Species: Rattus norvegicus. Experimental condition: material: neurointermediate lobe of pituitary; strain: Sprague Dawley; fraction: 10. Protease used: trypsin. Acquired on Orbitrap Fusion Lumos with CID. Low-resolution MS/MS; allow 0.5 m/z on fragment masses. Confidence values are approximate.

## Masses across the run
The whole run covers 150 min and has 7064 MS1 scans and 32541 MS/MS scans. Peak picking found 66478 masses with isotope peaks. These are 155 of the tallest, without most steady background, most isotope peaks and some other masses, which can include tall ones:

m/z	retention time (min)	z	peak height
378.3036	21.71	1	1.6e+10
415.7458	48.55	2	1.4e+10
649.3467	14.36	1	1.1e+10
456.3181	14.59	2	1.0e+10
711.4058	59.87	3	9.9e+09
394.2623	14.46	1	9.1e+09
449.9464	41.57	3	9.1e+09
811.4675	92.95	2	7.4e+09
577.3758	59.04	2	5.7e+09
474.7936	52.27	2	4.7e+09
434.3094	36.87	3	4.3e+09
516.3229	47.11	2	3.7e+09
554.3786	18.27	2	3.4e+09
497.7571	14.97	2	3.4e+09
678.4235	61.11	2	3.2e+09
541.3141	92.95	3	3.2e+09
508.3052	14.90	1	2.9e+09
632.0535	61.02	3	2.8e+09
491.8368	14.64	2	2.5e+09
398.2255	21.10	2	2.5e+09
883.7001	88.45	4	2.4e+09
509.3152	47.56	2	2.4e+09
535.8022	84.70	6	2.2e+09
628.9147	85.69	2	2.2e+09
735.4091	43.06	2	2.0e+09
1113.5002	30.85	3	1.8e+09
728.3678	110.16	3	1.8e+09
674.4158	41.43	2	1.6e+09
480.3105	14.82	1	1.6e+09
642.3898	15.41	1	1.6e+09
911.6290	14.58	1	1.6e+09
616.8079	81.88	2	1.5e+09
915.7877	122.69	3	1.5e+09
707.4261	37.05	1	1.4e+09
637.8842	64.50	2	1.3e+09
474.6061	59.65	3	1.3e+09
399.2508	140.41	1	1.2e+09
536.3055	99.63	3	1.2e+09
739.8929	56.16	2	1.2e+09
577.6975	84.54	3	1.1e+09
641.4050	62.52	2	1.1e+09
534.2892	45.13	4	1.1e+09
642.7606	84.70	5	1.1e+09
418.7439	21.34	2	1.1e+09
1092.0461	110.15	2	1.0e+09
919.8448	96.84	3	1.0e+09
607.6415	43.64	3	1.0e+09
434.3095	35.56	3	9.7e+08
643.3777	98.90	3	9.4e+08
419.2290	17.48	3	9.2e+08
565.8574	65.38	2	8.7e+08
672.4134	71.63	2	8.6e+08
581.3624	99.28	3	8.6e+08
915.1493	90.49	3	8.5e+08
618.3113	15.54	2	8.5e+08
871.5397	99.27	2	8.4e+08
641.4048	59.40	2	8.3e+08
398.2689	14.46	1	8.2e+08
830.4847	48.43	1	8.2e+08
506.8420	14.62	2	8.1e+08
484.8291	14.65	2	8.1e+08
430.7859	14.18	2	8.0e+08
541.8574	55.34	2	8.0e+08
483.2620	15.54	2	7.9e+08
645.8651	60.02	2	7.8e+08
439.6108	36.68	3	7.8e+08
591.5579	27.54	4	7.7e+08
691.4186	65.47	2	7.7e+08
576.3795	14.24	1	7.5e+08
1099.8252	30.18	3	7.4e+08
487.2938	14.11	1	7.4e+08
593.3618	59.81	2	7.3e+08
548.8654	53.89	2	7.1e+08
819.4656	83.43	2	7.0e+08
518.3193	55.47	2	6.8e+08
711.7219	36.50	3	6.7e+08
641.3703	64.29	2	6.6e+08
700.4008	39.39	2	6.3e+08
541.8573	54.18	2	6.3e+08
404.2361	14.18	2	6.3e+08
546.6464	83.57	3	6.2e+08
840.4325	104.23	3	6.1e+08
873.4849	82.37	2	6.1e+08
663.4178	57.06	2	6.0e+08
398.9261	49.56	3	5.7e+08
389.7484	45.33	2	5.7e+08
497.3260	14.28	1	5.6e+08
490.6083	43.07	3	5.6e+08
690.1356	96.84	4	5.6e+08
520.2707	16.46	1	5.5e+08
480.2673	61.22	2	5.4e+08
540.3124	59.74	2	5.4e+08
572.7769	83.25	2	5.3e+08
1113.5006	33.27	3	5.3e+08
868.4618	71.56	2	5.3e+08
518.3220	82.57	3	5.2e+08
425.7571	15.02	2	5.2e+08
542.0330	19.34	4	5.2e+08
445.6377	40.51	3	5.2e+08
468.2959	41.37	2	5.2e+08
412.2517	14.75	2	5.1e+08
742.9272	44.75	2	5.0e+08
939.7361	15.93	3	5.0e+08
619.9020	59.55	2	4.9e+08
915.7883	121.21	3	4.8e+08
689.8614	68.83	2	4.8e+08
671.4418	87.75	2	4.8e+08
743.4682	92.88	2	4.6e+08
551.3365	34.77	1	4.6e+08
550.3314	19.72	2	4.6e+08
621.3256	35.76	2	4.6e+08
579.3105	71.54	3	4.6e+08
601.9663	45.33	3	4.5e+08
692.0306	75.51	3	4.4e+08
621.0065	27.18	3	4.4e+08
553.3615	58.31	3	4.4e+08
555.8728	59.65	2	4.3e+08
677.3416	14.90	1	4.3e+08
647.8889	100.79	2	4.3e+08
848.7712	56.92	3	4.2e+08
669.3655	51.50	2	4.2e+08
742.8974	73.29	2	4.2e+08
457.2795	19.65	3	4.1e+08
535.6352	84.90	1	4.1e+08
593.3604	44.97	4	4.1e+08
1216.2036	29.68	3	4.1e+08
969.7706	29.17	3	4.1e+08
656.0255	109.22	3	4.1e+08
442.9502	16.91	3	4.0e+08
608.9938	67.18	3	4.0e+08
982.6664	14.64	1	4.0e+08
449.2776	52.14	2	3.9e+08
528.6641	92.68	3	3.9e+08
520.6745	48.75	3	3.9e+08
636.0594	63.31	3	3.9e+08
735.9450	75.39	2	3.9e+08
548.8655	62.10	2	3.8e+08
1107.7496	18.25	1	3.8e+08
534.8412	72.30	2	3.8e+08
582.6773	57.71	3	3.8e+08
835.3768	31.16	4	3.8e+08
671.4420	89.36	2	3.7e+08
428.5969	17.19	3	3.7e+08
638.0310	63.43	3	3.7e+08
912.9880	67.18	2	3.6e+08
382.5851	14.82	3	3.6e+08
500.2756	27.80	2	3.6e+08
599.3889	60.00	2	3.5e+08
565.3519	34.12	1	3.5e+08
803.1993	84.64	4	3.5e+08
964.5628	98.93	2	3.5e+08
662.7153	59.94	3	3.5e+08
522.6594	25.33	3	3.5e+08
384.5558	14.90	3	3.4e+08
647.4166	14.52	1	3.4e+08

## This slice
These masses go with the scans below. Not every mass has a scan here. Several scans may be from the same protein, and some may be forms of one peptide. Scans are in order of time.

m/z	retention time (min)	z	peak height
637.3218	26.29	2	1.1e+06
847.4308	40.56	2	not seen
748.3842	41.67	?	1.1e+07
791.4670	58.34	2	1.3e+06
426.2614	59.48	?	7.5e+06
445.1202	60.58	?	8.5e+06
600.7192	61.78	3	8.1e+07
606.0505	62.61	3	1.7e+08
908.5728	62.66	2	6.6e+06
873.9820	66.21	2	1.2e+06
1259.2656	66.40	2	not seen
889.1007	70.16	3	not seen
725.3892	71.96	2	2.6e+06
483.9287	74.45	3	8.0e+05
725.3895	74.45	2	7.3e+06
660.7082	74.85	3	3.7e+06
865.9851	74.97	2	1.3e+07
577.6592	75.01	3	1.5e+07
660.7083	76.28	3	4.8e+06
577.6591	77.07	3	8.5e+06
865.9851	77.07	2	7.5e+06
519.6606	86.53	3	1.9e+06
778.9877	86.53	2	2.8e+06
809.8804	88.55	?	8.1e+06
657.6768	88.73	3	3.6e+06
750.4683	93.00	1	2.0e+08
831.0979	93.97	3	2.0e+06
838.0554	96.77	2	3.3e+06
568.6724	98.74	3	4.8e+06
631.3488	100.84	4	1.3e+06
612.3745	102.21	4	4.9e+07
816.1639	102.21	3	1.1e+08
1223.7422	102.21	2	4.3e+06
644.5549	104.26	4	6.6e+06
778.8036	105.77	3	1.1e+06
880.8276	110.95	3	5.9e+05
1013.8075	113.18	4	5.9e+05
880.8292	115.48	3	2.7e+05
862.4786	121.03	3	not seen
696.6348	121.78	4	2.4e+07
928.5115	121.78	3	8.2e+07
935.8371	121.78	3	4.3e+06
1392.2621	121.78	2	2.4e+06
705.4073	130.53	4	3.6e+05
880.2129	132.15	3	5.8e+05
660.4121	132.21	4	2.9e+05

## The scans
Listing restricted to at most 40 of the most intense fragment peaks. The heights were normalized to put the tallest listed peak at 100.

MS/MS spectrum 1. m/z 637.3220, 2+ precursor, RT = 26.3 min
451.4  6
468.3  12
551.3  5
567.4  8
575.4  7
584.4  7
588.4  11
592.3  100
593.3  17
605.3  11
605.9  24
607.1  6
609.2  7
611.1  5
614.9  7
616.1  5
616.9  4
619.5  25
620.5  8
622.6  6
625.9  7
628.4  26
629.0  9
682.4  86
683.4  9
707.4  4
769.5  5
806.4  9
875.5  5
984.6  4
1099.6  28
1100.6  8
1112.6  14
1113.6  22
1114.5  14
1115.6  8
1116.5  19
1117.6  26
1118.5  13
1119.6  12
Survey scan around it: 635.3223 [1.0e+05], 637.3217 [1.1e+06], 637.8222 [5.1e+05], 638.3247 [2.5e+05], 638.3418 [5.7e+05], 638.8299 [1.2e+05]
Peak assignments: 468.3 b_1 | 567.4 b_2 | 575.4 y_5-NH3 | 592.3 y_5 | 593.3 y_5 M+1 | 628.4 prec-H2O^2 | 682.4 b_3 | 683.4 b_3 M+1 | 707.4 y_6 | 769.5 b_4 | 806.4 y_7 | 984.6 b_6 | 1099.6 b_7 | 1100.6 b_7 M+1
Best match: [+304.2071]-YVDSSQDR
Probability: 0.95

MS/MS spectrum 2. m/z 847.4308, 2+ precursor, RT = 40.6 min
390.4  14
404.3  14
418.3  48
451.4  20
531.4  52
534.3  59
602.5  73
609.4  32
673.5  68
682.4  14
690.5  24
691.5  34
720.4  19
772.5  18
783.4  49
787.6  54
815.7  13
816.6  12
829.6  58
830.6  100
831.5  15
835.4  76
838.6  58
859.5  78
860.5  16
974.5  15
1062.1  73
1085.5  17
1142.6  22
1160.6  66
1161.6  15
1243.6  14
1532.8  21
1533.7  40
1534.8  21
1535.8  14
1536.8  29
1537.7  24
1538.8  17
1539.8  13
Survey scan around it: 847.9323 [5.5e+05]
Peak assignments: 451.4 y_1 | 534.3 b_2 | 609.4 y_3 | 720.4 b_4 | 772.5 y_4 | 835.4 b_5 | 838.6 prec-H2O^2 | 859.5 y_5 | 860.5 y_5 M+1 | 974.5 y_6 | 1085.5 b_7 | 1142.6 b_8 or y_8-H2O | 1160.6 y_8 | 1161.6 y_8 M+1 | 1243.6 b_9
Best match: [+304.2071]-NDGEDSYGTK[+304.2071]
Probability: 0.99

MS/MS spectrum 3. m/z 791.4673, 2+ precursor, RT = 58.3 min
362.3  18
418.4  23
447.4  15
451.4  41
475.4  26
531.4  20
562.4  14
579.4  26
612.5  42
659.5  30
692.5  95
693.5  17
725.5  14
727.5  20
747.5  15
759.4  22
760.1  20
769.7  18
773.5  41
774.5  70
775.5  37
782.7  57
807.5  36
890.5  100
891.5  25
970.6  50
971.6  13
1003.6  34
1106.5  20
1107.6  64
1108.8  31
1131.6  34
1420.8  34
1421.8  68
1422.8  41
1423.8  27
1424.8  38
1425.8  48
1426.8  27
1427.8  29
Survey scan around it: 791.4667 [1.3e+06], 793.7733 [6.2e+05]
Peak assignments: 362.3 b_1 | 447.4 a_2 | 451.4 y_1 | 475.4 b_2 | 562.4 y_2-NH3 | 579.4 y_2 | 612.5 b_3 | 692.5 y_3 | 693.5 y_3 M+1 | 747.5 a_4 | 782.7 prec-H2O^2 | 807.5 y_4 | 890.5 b_5 | 891.5 b_5 M+1 | 970.6 y_5 | 971.6 y_5 M+1 | 1003.6 b_6 | 1107.6 y_6 | 1108.8 y_6 M+1 | 1131.6 b_7
Best match: [+304.2071]-GLHYDIQK[+304.2071]
Probability: 0.99

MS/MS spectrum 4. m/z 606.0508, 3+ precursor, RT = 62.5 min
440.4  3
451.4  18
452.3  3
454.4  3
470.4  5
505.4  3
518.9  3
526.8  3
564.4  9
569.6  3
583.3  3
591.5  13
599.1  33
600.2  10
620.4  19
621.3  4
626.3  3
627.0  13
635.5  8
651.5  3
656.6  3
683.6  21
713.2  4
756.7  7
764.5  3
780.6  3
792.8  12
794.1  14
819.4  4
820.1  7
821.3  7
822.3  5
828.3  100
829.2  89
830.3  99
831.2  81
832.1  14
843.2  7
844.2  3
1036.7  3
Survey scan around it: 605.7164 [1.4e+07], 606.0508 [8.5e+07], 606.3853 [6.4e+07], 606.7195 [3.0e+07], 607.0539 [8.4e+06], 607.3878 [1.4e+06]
Peak assignments: 451.4 y_1 | 452.3 y_1 M+1 | 505.4 b_2 | 526.8 b_4^2 | 564.4 y_2 | 591.5 b_5^2 | 599.1 y_5^2 | 620.4 b_3 | 621.3 b_3 M+1 | 627.0 b_6^2 | 635.5 y_3 | 656.6 y_6^2 | 683.6 b_7^2 | 713.2 y_7^2 | 764.5 y_4
Best match: [+304.2071]-SLDK[+304.2071]EAIK[+304.2071]
Probability: 0.99

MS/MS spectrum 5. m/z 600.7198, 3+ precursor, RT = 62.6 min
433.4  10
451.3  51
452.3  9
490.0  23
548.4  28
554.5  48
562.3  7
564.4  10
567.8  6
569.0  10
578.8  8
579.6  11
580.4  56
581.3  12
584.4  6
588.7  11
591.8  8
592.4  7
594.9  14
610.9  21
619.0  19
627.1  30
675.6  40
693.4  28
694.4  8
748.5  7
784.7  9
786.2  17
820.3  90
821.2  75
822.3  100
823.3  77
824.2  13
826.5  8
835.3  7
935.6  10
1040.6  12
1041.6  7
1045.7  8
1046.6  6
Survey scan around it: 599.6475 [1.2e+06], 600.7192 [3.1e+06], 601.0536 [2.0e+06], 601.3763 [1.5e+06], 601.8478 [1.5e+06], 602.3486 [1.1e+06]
Peak assignments: 433.4 b_2^2 or y_1-H2O | 451.3 y_1 | 452.3 y_1 M+1 | 490.0 b_3^2 | 554.5 b_4^2 | 562.3 y_2-H2O | 580.4 y_2 | 581.3 y_2 M+1 | 594.9 prec-H2O^3 | 610.9 b_5^2 | 675.6 b_6^2 | 693.4 y_3 | 694.4 y_3 M+1 | 935.6 y_5 | 1045.7 y_6-H2O
Best match: [+304.2071]-K[+304.2071]QLELEK[+304.2071]
Probability: 0.95

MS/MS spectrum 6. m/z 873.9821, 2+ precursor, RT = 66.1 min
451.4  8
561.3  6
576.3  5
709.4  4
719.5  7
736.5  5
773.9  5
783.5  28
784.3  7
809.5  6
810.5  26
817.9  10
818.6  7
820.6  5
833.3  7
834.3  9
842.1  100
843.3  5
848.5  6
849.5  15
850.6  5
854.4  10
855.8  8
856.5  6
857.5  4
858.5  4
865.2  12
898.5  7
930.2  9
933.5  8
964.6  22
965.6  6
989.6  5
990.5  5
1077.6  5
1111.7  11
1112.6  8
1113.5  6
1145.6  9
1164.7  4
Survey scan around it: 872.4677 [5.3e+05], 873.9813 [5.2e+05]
Peak assignments: 451.4 y_1 or a_2 | 736.5 b_5 | 783.5 y_4 | 784.3 y_4 M+1 | 849.5 b_6 | 850.6 b_6 M+1 | 865.2 prec-H2O^2 | 898.5 y_5 | 964.6 b_7 | 965.6 b_7 M+1
Best match: [+304.2071]-SSGSLLN[+0.9840]NAM[+15.9949]K[+304.2071]
Probability: 0.65

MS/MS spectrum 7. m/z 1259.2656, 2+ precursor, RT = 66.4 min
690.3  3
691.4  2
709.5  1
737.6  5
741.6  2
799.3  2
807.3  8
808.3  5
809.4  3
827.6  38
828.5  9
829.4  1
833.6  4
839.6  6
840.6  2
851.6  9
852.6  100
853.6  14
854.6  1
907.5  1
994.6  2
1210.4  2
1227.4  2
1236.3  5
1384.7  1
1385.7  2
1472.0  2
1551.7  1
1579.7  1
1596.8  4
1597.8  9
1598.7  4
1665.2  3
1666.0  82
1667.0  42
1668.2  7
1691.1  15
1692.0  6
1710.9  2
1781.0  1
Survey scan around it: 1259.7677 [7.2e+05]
Peak assignments: 709.5 a_1 | 737.6 b_1 | 827.6 y_7 | 828.5 y_7 M+1 | 833.6 y_12^2 | 852.6 b_2 | 853.6 b_2 M+1 | 1666.0 y_12 | 1667.0 y_12 M+1 | 1691.1 b_7 | 1692.0 b_7 M+1
Best match: [+304.2071]-K[+304.2071]DPPPK[+304.2071]DPVIETIR
Probability: 0.90

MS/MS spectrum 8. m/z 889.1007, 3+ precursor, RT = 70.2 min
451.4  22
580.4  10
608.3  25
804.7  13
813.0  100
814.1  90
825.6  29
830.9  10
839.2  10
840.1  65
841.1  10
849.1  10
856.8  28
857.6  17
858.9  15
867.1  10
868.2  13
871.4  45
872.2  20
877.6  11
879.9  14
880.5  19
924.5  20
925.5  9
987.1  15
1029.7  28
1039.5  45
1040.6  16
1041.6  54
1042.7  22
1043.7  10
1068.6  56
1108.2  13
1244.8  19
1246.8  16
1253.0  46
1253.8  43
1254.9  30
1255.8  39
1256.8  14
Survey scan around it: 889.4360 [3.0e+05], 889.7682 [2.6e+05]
Peak assignments: 451.4 y_1 | 580.4 y_2 | 608.3 b_3 | 813.0 b_12^2 | 856.8 b_13^2 | 871.4 y_12^2 | 924.5 b_6 | 925.5 b_6 M+1 | 987.1 b_15^2 | 1029.7 y_15^2 | 1039.5 b_7 | 1040.6 b_7 M+1 | 1041.6 y_6 | 1042.7 y_6 M+1 | 1108.2 b_17^2
Best match: [+304.2071]-STDNSDDNRAEDSFNLEK[+304.2071]
Probability: 0.90

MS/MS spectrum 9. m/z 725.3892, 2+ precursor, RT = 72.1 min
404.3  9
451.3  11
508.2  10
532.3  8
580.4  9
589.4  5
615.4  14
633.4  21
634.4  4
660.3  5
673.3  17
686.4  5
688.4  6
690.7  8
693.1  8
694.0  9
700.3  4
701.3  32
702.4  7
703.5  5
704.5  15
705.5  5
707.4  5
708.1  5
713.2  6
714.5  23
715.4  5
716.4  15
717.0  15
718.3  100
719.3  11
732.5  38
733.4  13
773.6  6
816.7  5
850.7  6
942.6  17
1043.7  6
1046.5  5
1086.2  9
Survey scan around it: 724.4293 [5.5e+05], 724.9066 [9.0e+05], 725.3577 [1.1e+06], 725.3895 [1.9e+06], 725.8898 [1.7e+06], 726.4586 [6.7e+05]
Peak assignments: 404.3 b_1 | 508.2 y_4 | 532.3 b_2 | 615.4 b_3-H2O | 633.4 b_3 | 634.4 b_3 M+1 | 700.3 y_6-H2O | 701.3 y_6-NH3 | 702.4 y_6-NH3 M+1 | 704.5 a_4 | 714.5 b_4-H2O | 716.4 prec-H2O^2 | 718.3 y_6 | 719.3 y_6 M+1 | 732.5 b_4 | 733.4 b_4 M+1 | 942.6 b_6 | 1043.7 b_7 | 1046.5 y_9
Best match: [+304.2071]-VQTVPLTC[+57.0215]NN
Probability: 0.99

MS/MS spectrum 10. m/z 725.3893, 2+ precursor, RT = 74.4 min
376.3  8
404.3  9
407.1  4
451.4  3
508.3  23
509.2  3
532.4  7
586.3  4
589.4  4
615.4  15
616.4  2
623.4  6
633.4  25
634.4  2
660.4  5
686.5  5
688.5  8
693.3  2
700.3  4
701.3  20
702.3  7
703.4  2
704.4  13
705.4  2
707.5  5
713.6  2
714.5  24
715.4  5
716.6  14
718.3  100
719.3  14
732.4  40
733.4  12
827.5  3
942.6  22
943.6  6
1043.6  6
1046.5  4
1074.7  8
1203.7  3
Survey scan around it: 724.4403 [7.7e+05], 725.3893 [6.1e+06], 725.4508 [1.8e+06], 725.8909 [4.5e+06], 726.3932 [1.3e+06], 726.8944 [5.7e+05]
Same precursor as scan 9, but 2 min later. Shared peaks include that scan's b_2, b_3, b_4, b_6, b_7, y_4, y_6 and y_9.
Peak assignments: 376.3 a_1 | 404.3 b_1 | 407.1 y_3 | 508.3 y_4 | 509.2 y_4 M+1 | 532.4 b_2 | 615.4 b_3-H2O | 616.4 b_3-NH3 | 633.4 b_3 | 634.4 b_3 M+1 | 700.3 y_6-H2O | 701.3 y_6-NH3 | 702.3 y_6-NH3 M+1 | 704.4 a_4 | 714.5 b_4-H2O | 716.6 prec-H2O^2 | 718.3 y_6 | 719.3 y_6 M+1 | 732.4 b_4 | 733.4 b_4 M+1 | 942.6 b_6 | 943.6 b_6 M+1 | 1043.6 b_7 | 1046.5 y_9 | 1203.7 b_8
Best match: [+304.2071]-VQTVPLTC[+57.0215]NN
Probability: 0.99

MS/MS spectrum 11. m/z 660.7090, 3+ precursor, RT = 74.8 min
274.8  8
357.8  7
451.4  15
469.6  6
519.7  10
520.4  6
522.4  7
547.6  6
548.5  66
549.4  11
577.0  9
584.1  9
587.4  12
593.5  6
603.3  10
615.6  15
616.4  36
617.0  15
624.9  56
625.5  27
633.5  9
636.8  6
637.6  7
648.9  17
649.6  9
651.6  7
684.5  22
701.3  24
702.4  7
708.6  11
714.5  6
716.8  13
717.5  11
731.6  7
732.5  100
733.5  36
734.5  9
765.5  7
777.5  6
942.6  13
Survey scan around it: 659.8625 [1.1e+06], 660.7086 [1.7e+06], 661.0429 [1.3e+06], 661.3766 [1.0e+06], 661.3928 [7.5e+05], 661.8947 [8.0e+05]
Against scan 10, this peptide measures about 530.34 Da heavier. The peaks in common include that scan's b_3, b_4 and b_6.
Peak assignments: 274.8 y_2^2 | 451.4 y_1 | 519.7 y_6^2 | 522.4 b_7^2 | 548.5 y_2 | 549.4 y_2 M+1 | 593.5 b_8-H2O^2 | 624.9 y_8^2 | 633.5 b_3 | 714.5 b_4-H2O | 732.5 b_4 | 733.5 b_4 M+1 | 765.5 b_11^2 | 777.5 y_4 | 942.6 b_6
Best match: [+304.2071]-VQTVPLTC[+57.0215]NN[+0.9840]PK[+304.2071]
Probability: 0.55
Alternative assignments: [+304.2071]-VQTVPLTC[+57.0215]N[+0.9840]NPK[+304.2071], probability 0.45
The doubt is over which residue is modified.

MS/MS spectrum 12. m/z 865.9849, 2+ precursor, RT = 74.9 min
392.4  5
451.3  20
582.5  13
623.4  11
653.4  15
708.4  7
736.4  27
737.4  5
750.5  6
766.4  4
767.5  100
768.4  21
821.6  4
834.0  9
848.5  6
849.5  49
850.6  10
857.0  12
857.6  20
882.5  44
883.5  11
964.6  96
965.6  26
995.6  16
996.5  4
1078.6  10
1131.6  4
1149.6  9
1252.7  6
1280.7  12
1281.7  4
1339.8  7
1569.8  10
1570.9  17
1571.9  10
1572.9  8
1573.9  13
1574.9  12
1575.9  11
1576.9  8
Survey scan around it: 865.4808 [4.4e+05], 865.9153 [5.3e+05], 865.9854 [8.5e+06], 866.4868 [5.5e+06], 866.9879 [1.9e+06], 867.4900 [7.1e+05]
Peak assignments: 392.4 b_1 | 451.3 y_1 or a_2 | 582.5 y_2 | 623.4 b_4 | 653.4 y_3 | 708.4 a_5 | 736.4 b_5 | 737.4 b_5 M+1 | 750.5 y_4-NH3 | 767.5 y_4 | 768.4 y_4 M+1 | 821.6 a_6 | 849.5 b_6 | 850.6 b_6 M+1 | 857.0 prec-H2O^2 | 882.5 y_5 | 883.5 y_5 M+1 | 964.6 b_7 | 965.6 b_7 M+1 | 995.6 y_6 | 996.5 y_6 M+1 | 1078.6 b_8 | 1131.6 b_9-H2O | 1149.6 b_9 | 1280.7 b_10 | 1281.7 b_10 M+1 | 1339.8 y_10
Best match: [+304.2071]-SSGSLLN[+0.9840]NAMK[+304.2071]
Probability: 0.98

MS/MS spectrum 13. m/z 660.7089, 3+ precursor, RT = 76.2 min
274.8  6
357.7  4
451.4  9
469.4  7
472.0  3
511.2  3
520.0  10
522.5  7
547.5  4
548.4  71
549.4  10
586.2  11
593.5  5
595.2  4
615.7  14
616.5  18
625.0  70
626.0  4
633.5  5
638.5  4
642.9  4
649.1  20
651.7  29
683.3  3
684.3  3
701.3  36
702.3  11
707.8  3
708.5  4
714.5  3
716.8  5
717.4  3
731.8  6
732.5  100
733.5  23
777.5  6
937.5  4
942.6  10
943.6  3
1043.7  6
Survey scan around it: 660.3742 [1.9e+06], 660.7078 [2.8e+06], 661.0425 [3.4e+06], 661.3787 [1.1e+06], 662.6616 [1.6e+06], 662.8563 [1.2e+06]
Compared with scan 10, the neutral mass is about 530.34 Da heavier. Shared peaks include scan 10's b_3, b_4, b_6 and b_7. Shifted by that mass: that scan's y_3 to 937.5 (y_5 here).
Peak assignments: 274.8 y_2^2 | 451.4 y_1 | 469.4 y_5^2 | 472.0 b_6^2 | 520.0 y_6^2 | 522.5 b_7^2 | 548.4 y_2 | 549.4 y_2 M+1 | 593.5 b_8-H2O^2 | 616.5 b_3-NH3 or y_8-NH3^2 | 625.0 y_8^2 | 633.5 b_3 | 714.5 b_4-H2O | 732.5 b_4 | 733.5 b_4 M+1 | 777.5 y_4 | 937.5 y_5 | 942.6 b_6 | 943.6 b_6 M+1 | 1043.7 b_7
Best match: [+304.2071]-VQTVPLTC[+57.0215]NN[+0.9840]PK[+304.2071]
Probability: 0.65
Alternative assignments: [+304.2071]-VQTVPLTC[+57.0215]N[+0.9840]NPK[+304.2071], probability 0.35
The doubt is over which residue is modified.

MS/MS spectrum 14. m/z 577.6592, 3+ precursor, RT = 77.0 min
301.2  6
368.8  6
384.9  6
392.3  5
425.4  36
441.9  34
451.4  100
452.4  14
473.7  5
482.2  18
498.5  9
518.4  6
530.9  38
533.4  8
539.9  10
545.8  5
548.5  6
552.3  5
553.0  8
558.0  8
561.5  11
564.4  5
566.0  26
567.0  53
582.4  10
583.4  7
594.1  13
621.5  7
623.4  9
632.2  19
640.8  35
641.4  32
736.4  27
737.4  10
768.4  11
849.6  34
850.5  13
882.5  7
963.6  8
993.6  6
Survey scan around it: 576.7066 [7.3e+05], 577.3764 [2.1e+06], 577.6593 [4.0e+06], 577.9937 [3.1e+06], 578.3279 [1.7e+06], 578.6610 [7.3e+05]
The same neutral mass as scan 12, in a different charge state, but 2 min later. A modification may sit on another residue here, which would move the fragments between the two sites. Recurring here: that scan's b_1, b_4, b_5, b_6, y_2 and y_5.
Peak assignments: 368.8 b_5^2 | 384.9 y_4^2 | 392.3 b_1 | 425.4 b_6^2 | 441.9 y_5^2 | 451.4 y_1 | 452.4 y_1 M+1 | 482.2 b_7^2 | 498.5 y_6^2 | 518.4 b_3-H2O | 530.9 b_8-H2O^2 | 539.9 b_8^2 | 545.8 y_7-H2O^2 | 564.4 y_2-H2O | 582.4 y_2 | 623.4 b_4 | 640.8 b_10^2 | 736.4 b_5 | 737.4 b_5 M+1 | 768.4 y_4 | 849.6 b_6 | 850.5 b_6 M+1 | 882.5 y_5 | 963.6 b_7
Best match: [+304.2071]-SSGSLLNN[+0.9840]AMK[+304.2071]
Probability: 0.98

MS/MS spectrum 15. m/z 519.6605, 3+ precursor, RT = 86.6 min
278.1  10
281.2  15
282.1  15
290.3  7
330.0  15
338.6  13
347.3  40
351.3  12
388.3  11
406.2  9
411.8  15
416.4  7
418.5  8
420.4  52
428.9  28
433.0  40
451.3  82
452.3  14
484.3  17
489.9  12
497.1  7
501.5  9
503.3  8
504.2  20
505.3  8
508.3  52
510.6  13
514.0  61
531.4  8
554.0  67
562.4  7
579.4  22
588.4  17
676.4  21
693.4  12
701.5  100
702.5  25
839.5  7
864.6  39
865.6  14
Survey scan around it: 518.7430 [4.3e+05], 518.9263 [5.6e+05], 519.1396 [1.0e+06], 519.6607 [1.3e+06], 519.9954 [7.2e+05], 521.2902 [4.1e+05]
Peak assignments: 290.3 y_2^2 | 347.3 y_3^2 | 351.3 b_4^2 | 428.9 y_4^2 | 433.0 b_5^2 | 451.3 y_1 | 452.3 y_1 M+1 | 489.9 b_6^2 | 503.3 a_2 | 531.4 b_2 | 554.0 b_7^2 | 562.4 y_2-NH3 | 579.4 y_2 | 588.4 b_3 | 676.4 y_3-NH3 | 693.4 y_3 | 701.5 b_4 | 702.5 b_4 M+1 | 839.5 y_4-NH3 | 864.6 b_5 | 865.6 b_5 M+1
Best match: [+304.2071]-LIGLYNQK[+304.2071]
Probability: 0.99

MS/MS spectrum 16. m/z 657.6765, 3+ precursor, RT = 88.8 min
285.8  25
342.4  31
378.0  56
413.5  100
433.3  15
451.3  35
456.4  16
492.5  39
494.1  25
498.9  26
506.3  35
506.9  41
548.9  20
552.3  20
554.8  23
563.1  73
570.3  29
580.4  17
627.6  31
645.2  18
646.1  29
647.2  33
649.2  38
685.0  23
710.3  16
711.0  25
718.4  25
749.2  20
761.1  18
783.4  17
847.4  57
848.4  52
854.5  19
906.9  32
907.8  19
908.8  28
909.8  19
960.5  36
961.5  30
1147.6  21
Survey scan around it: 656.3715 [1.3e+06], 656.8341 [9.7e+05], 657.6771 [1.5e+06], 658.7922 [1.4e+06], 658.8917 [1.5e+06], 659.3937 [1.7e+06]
Peak assignments: 285.8 b_2^2 | 342.4 b_3^2 | 378.0 b_4^2 | 413.5 b_5^2 | 433.3 b_1 | 506.3 b_6^2 | 552.3 b_2-H2O | 563.1 b_7^2 | 570.3 b_2 | 627.6 b_8^2 | 645.2 y_10^2 | 685.0 b_9^2 | 718.4 y_5 | 749.2 b_10^2 | 761.1 y_12-H2O^2 | 847.4 y_6 | 960.5 y_7
Best match: [+304.2071]-QHLAAWIEDQNWR
Probability: 0.99

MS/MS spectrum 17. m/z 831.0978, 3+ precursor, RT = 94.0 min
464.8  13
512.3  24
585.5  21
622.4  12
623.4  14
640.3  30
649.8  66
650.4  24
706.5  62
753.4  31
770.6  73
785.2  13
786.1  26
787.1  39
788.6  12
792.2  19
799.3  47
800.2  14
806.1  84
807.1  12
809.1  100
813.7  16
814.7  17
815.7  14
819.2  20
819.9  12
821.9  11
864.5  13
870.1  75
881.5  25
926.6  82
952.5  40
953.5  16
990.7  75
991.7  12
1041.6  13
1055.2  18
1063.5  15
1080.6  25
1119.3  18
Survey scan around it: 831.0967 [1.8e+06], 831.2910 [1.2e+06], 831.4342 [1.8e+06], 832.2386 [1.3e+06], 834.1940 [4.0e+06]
Peak assignments: 464.8 b_5^2 | 512.3 y_4 | 585.5 b_7^2 | 622.4 y_5-H2O | 640.3 y_5 | 649.8 b_8^2 | 706.5 b_9^2 | 753.4 y_6 | 770.6 b_10^2 | 806.1 b_11^2 | 864.5 y_7-NH3 | 870.1 b_12^2 | 881.5 y_7 | 926.6 b_13^2 | 952.5 y_8 | 953.5 y_8 M+1 | 990.7 b_14^2 | 1041.6 b_6 | 1055.2 b_15^2 | 1063.5 y_9-NH3 | 1080.6 y_9 | 1119.3 b_16^2
Best match: [+304.2071]-LHDEEIQELQAQIQEQHV
Probability: 0.99

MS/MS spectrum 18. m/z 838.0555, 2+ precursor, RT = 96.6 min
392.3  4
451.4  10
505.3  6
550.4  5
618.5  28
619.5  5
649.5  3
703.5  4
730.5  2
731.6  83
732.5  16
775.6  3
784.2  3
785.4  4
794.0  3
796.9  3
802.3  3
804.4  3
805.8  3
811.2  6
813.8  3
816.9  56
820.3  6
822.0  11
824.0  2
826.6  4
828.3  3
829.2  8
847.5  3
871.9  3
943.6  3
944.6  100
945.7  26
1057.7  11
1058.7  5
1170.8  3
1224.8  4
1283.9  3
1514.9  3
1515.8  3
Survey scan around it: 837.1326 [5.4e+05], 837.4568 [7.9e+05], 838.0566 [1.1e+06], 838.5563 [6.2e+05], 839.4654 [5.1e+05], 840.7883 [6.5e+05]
Peak assignments: 392.3 b_1 | 451.4 y_1 | 505.3 b_2 | 550.4 y_2 | 618.5 b_3 | 619.5 b_3 M+1 | 649.5 y_3 | 703.5 a_4 | 731.6 b_4 | 829.2 prec-H2O^2 | 847.5 y_5 | 944.6 y_6 | 945.7 y_6 M+1 | 1057.7 y_7 | 1058.7 y_7 M+1 | 1170.8 y_8 | 1224.8 b_9 | 1283.9 y_9
Best match: [+304.2071]-SLLLPPTVVK[+304.2071]
Probability: 0.99

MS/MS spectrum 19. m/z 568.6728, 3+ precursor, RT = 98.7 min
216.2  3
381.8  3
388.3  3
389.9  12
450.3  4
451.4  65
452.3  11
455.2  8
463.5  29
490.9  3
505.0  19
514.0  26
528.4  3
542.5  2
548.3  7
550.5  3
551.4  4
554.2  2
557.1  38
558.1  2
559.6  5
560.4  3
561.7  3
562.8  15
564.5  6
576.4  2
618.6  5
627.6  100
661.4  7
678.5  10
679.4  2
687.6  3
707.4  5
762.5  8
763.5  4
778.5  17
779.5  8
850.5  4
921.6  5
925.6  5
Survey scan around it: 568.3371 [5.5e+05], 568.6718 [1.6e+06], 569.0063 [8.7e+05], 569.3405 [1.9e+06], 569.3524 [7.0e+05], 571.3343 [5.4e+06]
Peak assignments: 389.9 b_5^2 | 451.4 y_1 | 452.3 y_1 M+1 | 463.5 b_6^2 or b_2 | 505.0 b_7-H2O^2 | 514.0 b_7^2 | 562.8 prec-H2O^3 | 564.5 y_2 | 576.4 b_3 | 627.6 b_9^2 | 661.4 y_3-NH3 | 678.5 y_3 | 707.4 b_4 | 762.5 y_4-NH3 | 763.5 y_4-NH3 M+1 | 778.5 b_5 | 925.6 b_6
Best match: [+304.2071]-TGLMAFTNLK[+304.2071]
Probability: 0.99

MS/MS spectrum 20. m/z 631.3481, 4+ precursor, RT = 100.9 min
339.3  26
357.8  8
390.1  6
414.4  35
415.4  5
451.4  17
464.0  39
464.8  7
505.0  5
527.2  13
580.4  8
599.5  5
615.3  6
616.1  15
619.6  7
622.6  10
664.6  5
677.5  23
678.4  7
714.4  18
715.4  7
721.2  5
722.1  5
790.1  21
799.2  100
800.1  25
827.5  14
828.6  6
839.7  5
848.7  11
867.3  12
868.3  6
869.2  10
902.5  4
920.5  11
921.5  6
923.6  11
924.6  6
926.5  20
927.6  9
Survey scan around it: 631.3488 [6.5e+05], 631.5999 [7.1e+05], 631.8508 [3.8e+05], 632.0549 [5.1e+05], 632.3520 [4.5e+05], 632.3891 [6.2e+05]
Peak assignments: 339.3 y_3^2 | 357.8 b_3^2 | 414.4 b_4^2 | 451.4 y_1 | 464.0 b_5^2 | 580.4 y_2 | 615.3 b_2 | 677.5 y_3 | 678.4 y_3 M+1 | 714.4 b_3 | 715.4 b_3 M+1 | 790.1 y_11-H2O^2 | 799.2 y_11^2 | 827.5 b_4 | 828.6 b_4 M+1 | 848.7 y_12^2 | 923.6 b_13^2 | 926.5 b_5 | 927.6 b_5 M+1
Best match: [+304.2071]-YM[+15.9949]VLVPSQLYTETPEK[+304.2071]
Probability: 0.99

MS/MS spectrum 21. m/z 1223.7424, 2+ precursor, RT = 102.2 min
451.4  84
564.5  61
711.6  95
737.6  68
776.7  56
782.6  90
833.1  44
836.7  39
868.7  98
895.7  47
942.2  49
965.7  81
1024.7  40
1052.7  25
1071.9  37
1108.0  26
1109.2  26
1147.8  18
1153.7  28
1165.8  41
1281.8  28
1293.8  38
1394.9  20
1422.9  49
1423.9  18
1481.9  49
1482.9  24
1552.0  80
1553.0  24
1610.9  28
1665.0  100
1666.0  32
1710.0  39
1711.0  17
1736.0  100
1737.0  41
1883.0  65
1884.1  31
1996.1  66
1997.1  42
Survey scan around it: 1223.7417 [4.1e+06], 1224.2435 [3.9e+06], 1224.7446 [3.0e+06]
Peak assignments: 451.4 y_1 | 564.5 y_2 | 711.6 y_3 | 737.6 b_1 | 776.7 b_8^2 | 782.6 y_4 | 833.1 b_9^2 | 836.7 b_2 | 868.7 b_10^2 | 895.7 y_5 | 942.2 b_11^2 | 965.7 b_3 | 1024.7 y_6 | 1052.7 b_4 | 1147.8 b_5-H2O | 1153.7 y_7 | 1165.8 b_5 | 1281.8 y_8 | 1293.8 b_6 | 1394.9 y_9 | 1422.9 b_7 | 1423.9 b_7 M+1 | 1481.9 y_10 | 1482.9 y_10 M+1 | 1552.0 b_8 | 1553.0 b_8 M+1 | 1610.9 y_11 | 1665.0 b_9 | 1666.0 b_9 M+1 | 1710.0 y_12 | 1711.0 y_12 M+1 | 1736.0 b_10 | 1737.0 b_10 M+1 | 1883.0 b_11 | 1884.1 b_11 M+1 | 1996.1 b_12 | 1997.1 b_12 M+1
Best match: [+304.2071]-K[+304.2071]VESLQEEIAFLK[+304.2071]
Probability: 0.99

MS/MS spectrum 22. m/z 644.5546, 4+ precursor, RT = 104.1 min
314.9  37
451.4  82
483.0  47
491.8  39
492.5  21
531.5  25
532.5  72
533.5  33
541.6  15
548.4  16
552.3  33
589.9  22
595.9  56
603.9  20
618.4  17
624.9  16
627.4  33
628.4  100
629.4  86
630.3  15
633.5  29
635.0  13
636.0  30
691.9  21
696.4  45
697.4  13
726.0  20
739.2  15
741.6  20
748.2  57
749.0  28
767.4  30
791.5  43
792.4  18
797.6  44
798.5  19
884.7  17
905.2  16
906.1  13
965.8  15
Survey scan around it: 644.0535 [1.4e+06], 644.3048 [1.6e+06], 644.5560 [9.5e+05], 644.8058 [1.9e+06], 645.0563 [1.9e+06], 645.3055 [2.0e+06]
Peak assignments: none
Best match: no peptide assigned

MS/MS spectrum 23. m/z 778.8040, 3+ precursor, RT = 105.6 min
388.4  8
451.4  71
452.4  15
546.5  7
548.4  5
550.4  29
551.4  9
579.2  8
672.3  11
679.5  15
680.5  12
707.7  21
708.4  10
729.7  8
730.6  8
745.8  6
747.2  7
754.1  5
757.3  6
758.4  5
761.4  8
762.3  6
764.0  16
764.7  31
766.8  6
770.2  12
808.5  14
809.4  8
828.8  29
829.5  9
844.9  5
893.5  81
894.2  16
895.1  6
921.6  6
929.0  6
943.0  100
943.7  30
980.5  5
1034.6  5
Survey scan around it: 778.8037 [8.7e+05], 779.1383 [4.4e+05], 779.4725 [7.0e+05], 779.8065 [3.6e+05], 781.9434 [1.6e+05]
Peak assignments: 451.4 y_1 | 452.4 y_1 M+1 | 546.5 b_2 | 550.4 y_2 | 551.4 y_2 M+1 | 579.2 b_8^2 | 672.3 b_9^2 | 679.5 y_3 | 707.7 b_10^2 | 764.0 b_11^2 | 808.5 y_4 | 809.4 y_4 M+1 | 828.8 b_12^2 | 893.5 b_13^2 | 921.6 y_5 | 943.0 b_14^2
Best match: IK[+304.2071]PVVDSLWALEEVK[+304.2071]
Probability: 0.99

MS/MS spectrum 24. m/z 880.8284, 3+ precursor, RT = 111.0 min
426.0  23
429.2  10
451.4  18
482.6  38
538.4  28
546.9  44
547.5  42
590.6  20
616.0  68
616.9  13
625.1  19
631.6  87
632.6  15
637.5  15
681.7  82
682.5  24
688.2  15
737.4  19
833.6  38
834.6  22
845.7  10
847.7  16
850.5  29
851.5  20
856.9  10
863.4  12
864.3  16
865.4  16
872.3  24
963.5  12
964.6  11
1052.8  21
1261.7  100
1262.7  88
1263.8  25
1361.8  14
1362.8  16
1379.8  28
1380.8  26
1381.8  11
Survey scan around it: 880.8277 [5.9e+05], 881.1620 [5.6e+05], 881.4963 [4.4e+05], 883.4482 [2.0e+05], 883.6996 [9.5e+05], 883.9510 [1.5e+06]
Peak assignments: 426.0 b_5^2 | 451.4 y_1 | 482.6 b_6^2 | 538.4 y_2 | 546.9 b_7^2 | 590.6 b_8^2 | 625.1 b_9-H2O^2 | 631.6 y_9^2 | 637.5 y_3 | 681.7 b_10-H2O^2 | 688.2 y_10^2 | 737.4 b_4 | 833.6 y_5 | 834.6 y_5 M+1 | 850.5 b_5 | 851.5 b_5 M+1 | 963.5 b_6 | 1261.7 y_9 | 1262.7 y_9 M+1 | 1361.8 b_10-H2O | 1379.8 b_10 | 1380.8 b_10 M+1
Best match: [+304.2071]-ITM[+15.9949]ALLESSLPDTDPVVSK[+304.2071]
Probability: 0.99

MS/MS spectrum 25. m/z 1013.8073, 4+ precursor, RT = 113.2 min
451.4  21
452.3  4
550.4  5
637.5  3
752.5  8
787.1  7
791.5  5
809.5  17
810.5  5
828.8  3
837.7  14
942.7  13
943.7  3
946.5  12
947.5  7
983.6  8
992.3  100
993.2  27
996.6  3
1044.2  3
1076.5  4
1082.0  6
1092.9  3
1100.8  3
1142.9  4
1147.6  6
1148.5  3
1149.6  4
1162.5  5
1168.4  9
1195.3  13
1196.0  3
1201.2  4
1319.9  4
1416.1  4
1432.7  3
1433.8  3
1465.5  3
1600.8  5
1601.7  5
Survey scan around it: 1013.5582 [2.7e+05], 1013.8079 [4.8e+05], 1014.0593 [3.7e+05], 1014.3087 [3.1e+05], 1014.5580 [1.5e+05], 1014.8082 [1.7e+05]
Peak assignments: 451.4 y_1 | 452.3 y_1 M+1 | 550.4 y_2 | 637.5 y_3 | 752.5 y_4 | 787.1 b_9^2 | 791.5 y_5-H2O | 809.5 y_5 | 810.5 y_5 M+1 | 837.7 b_10^2 | 942.7 b_12^2 | 946.5 b_6 | 947.5 b_6 M+1 | 992.3 b_13^2 | 1142.9 b_16^2 | 1465.5 b_22^2
Best match: [+304.2071]-QGNIDNPPK[+304.2071]TPLVPGFEC[+57.0215]SGIVEALGDSVK[+304.2071] isolated at M+1
Probability: 0.98

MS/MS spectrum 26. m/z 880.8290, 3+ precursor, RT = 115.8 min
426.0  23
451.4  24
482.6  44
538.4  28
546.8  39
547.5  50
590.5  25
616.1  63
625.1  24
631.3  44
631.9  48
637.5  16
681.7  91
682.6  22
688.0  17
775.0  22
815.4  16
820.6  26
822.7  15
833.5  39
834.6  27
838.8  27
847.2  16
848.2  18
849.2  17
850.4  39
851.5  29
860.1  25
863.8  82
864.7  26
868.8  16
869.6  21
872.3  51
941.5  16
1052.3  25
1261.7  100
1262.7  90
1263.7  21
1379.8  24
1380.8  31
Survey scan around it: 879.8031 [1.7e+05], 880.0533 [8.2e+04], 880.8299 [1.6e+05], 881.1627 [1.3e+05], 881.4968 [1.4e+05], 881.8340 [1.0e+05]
The same precursor as scan 24, but 5 min later. Shared peaks include that scan's b_10, y_1, y_2, y_3, y_5, y_9, y_9^2 and y_10^2.
Peak assignments: 426.0 b_5^2 | 451.4 y_1 | 538.4 y_2 | 546.8 b_7^2 | 590.5 b_8^2 | 625.1 b_9-H2O^2 | 631.3 y_9^2 | 637.5 y_3 | 688.0 y_10^2 | 775.0 y_12^2 | 833.5 y_5 | 847.2 b_13^2 | 850.4 b_5 | 1052.3 b_17^2 | 1261.7 y_9 | 1262.7 y_9 M+1 | 1379.8 b_10
Best match: [+304.2071]-ITM[+15.9949]ALLESSLPDTDPVVSK[+304.2071]
Probability: 0.90

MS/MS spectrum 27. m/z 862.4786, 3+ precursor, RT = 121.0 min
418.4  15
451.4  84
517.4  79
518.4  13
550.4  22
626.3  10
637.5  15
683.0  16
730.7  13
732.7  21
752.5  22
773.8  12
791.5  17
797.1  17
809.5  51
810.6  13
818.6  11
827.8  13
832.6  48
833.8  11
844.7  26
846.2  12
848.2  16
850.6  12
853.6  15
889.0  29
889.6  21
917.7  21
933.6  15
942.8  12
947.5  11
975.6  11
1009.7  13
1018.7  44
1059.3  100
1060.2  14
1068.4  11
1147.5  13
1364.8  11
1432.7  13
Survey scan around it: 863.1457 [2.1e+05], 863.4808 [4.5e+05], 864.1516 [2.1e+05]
Peak assignments: 418.4 b_1 | 451.4 y_1 | 517.4 b_2 | 518.4 b_2 M+1 | 550.4 y_2 | 626.3 b_9^2 | 637.5 y_3 | 683.0 b_10^2 | 732.7 b_11^2 | 752.5 y_4 | 791.5 y_5-H2O | 797.1 b_12^2 | 809.5 y_5 | 810.6 y_5 M+1 | 818.6 b_5 | 832.6 b_13^2 | 889.0 b_14^2 | 917.7 b_15^2 | 947.5 b_6 | 1009.7 b_17-H2O^2 | 1018.7 b_17^2 | 1059.3 b_18-H2O^2 | 1068.4 b_18^2 | 1364.8 b_10
Best match: [+304.2071]-LVPGFEC[+57.0215]SGIVEALGDSVK[+304.2071]
Probability: 0.99

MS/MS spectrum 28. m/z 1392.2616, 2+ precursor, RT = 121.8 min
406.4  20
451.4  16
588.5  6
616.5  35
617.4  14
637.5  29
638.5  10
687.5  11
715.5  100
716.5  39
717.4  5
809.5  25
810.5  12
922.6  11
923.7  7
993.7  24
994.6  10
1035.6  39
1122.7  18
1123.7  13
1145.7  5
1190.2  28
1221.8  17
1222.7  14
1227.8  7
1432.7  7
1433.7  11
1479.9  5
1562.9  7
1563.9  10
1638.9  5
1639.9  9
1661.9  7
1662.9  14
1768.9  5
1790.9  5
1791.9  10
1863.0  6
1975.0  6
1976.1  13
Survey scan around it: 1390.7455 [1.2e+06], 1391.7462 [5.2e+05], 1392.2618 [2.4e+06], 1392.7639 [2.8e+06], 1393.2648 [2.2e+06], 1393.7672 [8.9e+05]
Compared with scan 27, the neutral mass is about 198.09 Da heavier. Recurring here: that scan's y_1, y_3 and y_5. Moved by the same mass: scan 27's b_1 to 616.5 (b_3 here), b_2 to 715.5 (b_4 here), b_6 to 1145.7 (b_8 here), b_10 to 1562.9 (b_12 here).
Peak assignments: 406.4 b_1 | 451.4 y_1 | 588.5 a_3 | 616.5 b_3 | 617.4 b_3 M+1 | 637.5 y_3 | 638.5 y_3 M+1 | 687.5 a_4 | 715.5 b_4 | 716.5 b_4 M+1 | 809.5 y_5 | 810.5 y_5 M+1 | 922.6 y_6 | 923.7 y_6 M+1 | 993.7 y_7 | 994.6 y_7 M+1 | 1122.7 y_8 | 1123.7 y_8 M+1 | 1145.7 b_8 | 1221.8 y_9 | 1222.7 y_9 M+1 | 1432.7 b_11-NH3 | 1562.9 b_12 | 1638.9 y_13 | 1661.9 b_13 | 1790.9 b_14 | 1975.0 b_16
Best match: [+304.2071]-TPLVPGFEC[+57.0215]SGIVEALGDSVK[+304.2071]
Probability: 0.99

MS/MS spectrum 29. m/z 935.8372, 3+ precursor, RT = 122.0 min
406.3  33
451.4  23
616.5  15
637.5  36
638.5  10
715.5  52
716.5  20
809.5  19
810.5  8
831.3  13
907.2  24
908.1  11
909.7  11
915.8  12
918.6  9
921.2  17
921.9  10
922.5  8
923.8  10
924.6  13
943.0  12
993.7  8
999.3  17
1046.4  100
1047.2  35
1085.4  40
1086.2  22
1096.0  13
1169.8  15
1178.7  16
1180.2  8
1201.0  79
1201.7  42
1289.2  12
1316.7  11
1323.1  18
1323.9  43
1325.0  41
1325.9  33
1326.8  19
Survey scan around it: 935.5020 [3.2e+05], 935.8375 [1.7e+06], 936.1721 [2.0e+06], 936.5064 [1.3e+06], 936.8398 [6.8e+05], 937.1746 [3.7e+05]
Peak assignments: 406.3 b_1 | 451.4 y_1 | 616.5 b_3 | 637.5 y_3 | 638.5 y_3 M+1 | 715.5 b_4 | 716.5 b_4 M+1 | 809.5 y_5 | 810.5 y_5 M+1 | 831.3 y_13^2 | 907.2 b_14^2 | 922.5 y_6 | 993.7 y_7 | 999.3 b_16^2 | 1046.4 y_17^2 | 1085.4 b_18^2 | 1096.0 y_18^2 | 1201.0 y_20^2
Best match: [+304.2071]-TPLVPGFEC[+57.0215]SGIVEALGDSVK[+304.2071] + a sodium ion in place of a proton (+21.982 Da) (site open)
Probability: 0.40

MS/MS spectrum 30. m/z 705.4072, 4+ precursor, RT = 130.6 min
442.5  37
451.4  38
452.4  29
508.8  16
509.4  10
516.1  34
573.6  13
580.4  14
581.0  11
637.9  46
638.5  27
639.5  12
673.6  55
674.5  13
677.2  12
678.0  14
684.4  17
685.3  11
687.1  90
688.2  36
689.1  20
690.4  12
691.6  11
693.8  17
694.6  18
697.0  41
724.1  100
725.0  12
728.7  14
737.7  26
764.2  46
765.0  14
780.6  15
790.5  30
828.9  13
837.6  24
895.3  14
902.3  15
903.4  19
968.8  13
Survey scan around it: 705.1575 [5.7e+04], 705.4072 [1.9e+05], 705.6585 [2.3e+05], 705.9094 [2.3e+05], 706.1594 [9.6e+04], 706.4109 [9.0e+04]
Peak assignments: 442.5 y_2^2 | 451.4 y_1 | 516.1 y_3^2 | 573.6 b_8^2 | 580.4 y_4^2 | 637.9 y_5^2 | 673.6 y_6^2 | 678.0 b_10-H2O^2 | 687.1 b_10^2 | 724.1 y_7^2 | 737.7 b_11^2 | 764.2 b_12-H2O^2 | 780.6 y_8^2 | 837.6 y_9^2 | 895.3 b_14^2 | 902.3 y_10^2 | 903.4 b_6 | 968.8 b_15^2
Best match: [+304.2071]-DAILDALENLTADEFK[+304.2071]K[+304.2071]
Probability: 0.99

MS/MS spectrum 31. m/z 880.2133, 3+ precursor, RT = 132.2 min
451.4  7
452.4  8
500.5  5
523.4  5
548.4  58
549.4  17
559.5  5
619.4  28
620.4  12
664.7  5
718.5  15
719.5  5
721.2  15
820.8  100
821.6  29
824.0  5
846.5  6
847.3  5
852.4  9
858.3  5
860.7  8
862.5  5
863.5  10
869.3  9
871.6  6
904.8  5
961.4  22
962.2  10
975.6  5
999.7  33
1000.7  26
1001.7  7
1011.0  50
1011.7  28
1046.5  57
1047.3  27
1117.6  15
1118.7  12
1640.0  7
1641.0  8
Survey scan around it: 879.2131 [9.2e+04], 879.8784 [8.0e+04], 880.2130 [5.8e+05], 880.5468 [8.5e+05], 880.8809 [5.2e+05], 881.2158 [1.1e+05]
Peak assignments: 451.4 y_1 | 548.4 y_2 | 549.4 y_2 M+1 | 559.5 b_8^2 | 619.4 y_3 | 620.4 y_3 M+1 | 664.7 b_10^2 | 718.5 y_4 | 719.5 y_4 M+1 | 721.2 b_11^2 | 820.8 b_13^2 | 846.5 y_14^2 | 869.3 b_14^2 | 904.8 b_15^2 | 961.4 b_16^2 | 999.7 y_7 | 1000.7 y_7 M+1 | 1011.0 b_17^2 | 1046.5 b_18^2 or b_7 | 1117.6 b_8 | 1118.7 b_8 M+1 | 1640.0 b_13 | 1641.0 b_13 M+1
Best match: [+304.2071]-LVDPAFVAPLLQAPALVAPK[+304.2071]
Probability: 0.90

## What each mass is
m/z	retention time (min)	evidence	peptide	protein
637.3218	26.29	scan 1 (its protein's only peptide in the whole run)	[+304.2071]-YVDSSQDR	Cav2 (rests on one peptide)
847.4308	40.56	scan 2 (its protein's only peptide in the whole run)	[+304.2071]-NDGEDSYGTK[+304.2071]	Itgam (rests on one peptide)
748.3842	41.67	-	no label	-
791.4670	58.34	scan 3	[+304.2071]-GLHYDIQK[+304.2071]	Protein polybromo-1 (A6KG07)
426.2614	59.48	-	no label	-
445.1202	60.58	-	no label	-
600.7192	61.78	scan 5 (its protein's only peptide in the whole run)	[+304.2071]-K[+304.2071]QLELEK[+304.2071]	Zmynd8 (rests on one peptide)
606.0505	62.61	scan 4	[+304.2071]-SLDK[+304.2071]EAIK[+304.2071]	A1i3 (or a close relative)
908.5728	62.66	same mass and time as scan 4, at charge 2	[+304.2071]-SLDK[+304.2071]EAIK[+304.2071]	A1i3 (or a close relative)
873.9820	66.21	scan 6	[+304.2071]-SSGSLLN[+0.9840]NAM[+15.9949]K[+304.2071] (uncertain)	A1i3 (or a close relative), if the peptide is right
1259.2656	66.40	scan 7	[+304.2071]-K[+304.2071]DPPPK[+304.2071]DPVIETIR	A1i3 (or a close relative)
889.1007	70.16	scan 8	[+304.2071]-STDNSDDNRAEDSFNLEK[+304.2071]	Protein polybromo-1 (A6KG07)
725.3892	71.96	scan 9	[+304.2071]-VQTVPLTC[+57.0215]NN	A1i3 (or a close relative)
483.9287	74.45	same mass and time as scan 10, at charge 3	[+304.2071]-VQTVPLTC[+57.0215]NN	A1i3 (or a close relative)
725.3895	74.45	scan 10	[+304.2071]-VQTVPLTC[+57.0215]NN	A1i3 (or a close relative)
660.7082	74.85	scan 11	[+304.2071]-VQTVPLTC[+57.0215]NN[+0.9840]PK[+304.2071] (site uncertain)	A1i3 (or a close relative)
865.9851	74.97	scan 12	[+304.2071]-SSGSLLN[+0.9840]NAMK[+304.2071]	A1i3 (or a close relative)
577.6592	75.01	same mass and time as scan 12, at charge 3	[+304.2071]-SSGSLLN[+0.9840]NAMK[+304.2071]	A1i3 (or a close relative)
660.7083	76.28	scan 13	[+304.2071]-VQTVPLTC[+57.0215]NN[+0.9840]PK[+304.2071] (site uncertain)	A1i3 (or a close relative)
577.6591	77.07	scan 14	[+304.2071]-SSGSLLNN[+0.9840]AMK[+304.2071]	A1i3 (or a close relative)
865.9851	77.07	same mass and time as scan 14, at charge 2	[+304.2071]-SSGSLLNN[+0.9840]AMK[+304.2071]	A1i3 (or a close relative)
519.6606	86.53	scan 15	[+304.2071]-LIGLYNQK[+304.2071]	Vat1l
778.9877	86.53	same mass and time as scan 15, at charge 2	[+304.2071]-LIGLYNQK[+304.2071]	Vat1l
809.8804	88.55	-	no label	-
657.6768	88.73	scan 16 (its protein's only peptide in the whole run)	[+304.2071]-QHLAAWIEDQNWR	Stat2 (rests on one peptide)
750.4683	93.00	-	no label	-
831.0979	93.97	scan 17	[+304.2071]-LHDEEIQELQAQIQEQHV	Vim
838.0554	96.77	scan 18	[+304.2071]-SLLLPPTVVK[+304.2071]	A1i3 (or a close relative)
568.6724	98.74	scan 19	[+304.2071]-TGLMAFTNLK[+304.2071]	A1i3
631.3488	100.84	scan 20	[+304.2071]-YM[+15.9949]VLVPSQLYTETPEK[+304.2071]	A1i3 (or a close relative)
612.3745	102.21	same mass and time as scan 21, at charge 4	[+304.2071]-K[+304.2071]VESLQEEIAFLK[+304.2071]	Vim
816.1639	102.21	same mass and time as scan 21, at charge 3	[+304.2071]-K[+304.2071]VESLQEEIAFLK[+304.2071]	Vim
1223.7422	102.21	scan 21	[+304.2071]-K[+304.2071]VESLQEEIAFLK[+304.2071]	Vim
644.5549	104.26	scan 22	no label	-
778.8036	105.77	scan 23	IK[+304.2071]PVVDSLWALEEVK[+304.2071]	Vat1l
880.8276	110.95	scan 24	[+304.2071]-ITM[+15.9949]ALLESSLPDTDPVVSK[+304.2071]	A1i3 (or a close relative)
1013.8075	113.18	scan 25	[+304.2071]-QGNIDNPPK[+304.2071]TPLVPGFEC[+57.0215]SGIVEALGDSVK[+304.2071] isolated at M+1	Vat1l
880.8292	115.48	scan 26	[+304.2071]-ITM[+15.9949]ALLESSLPDTDPVVSK[+304.2071]	A1i3 (or a close relative)
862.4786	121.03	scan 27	[+304.2071]-LVPGFEC[+57.0215]SGIVEALGDSVK[+304.2071]	Vat1l
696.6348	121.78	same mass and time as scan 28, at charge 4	[+304.2071]-TPLVPGFEC[+57.0215]SGIVEALGDSVK[+304.2071]	Vat1l
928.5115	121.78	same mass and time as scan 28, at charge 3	[+304.2071]-TPLVPGFEC[+57.0215]SGIVEALGDSVK[+304.2071]	Vat1l
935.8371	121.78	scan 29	[+304.2071]-TPLVPGFEC[+57.0215]SGIVEALGDSVK[+304.2071] plus a sodium ion in place of a proton (+21.982 Da), site not determined (only a guess)	Vat1l, if the peptide is right
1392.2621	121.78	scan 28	[+304.2071]-TPLVPGFEC[+57.0215]SGIVEALGDSVK[+304.2071]	Vat1l
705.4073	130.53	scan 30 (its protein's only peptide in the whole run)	[+304.2071]-DAILDALENLTADEFK[+304.2071]K[+304.2071]	Pycard (rests on one peptide)
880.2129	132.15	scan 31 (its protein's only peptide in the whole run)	[+304.2071]-LVDPAFVAPLLQAPALVAPK[+304.2071]	Cyp4f5 (rests on one peptide)
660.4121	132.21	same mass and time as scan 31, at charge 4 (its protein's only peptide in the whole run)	[+304.2071]-LVDPAFVAPLLQAPALVAPK[+304.2071]	Cyp4f5 (rests on one peptide)

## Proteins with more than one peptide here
- Scans 3 and 8: 2 peptides of Protein polybromo-1 (rCG_42310, A6KG07). These scans cover residues 1047-1064 and 1494-1501 of its 1894 residues.
- Scans 4, 7, 9, 10, 11, 12, 13, 14, 18, 19, 20, 24 and 26: 9 peptides of Alpha-1-inhibitor 3 (A1i3, P14046). These scans cover residues 31-46, 662-671, 722-735, 935-944, 1085-1095, 1108-1126, 1172-1179 and 1348-1359 of its 1477 residues. 8 of the peptides could also come from a close relative. Scan 6 may belong here too.
- Scans 15, 23, 25, 27 and 28: 5 peptides of Vesicle amine transport 1-like (Vat1l, M0R3N4). These scans cover residues 87-116, 336-343 and 345-359 of its 417 residues. Scan 29 may belong here too.
- Scans 17 and 21: 2 peptides of Vimentin (Vim, P31000). These scans cover residues 223-235 and 237-254 of its 466 residues.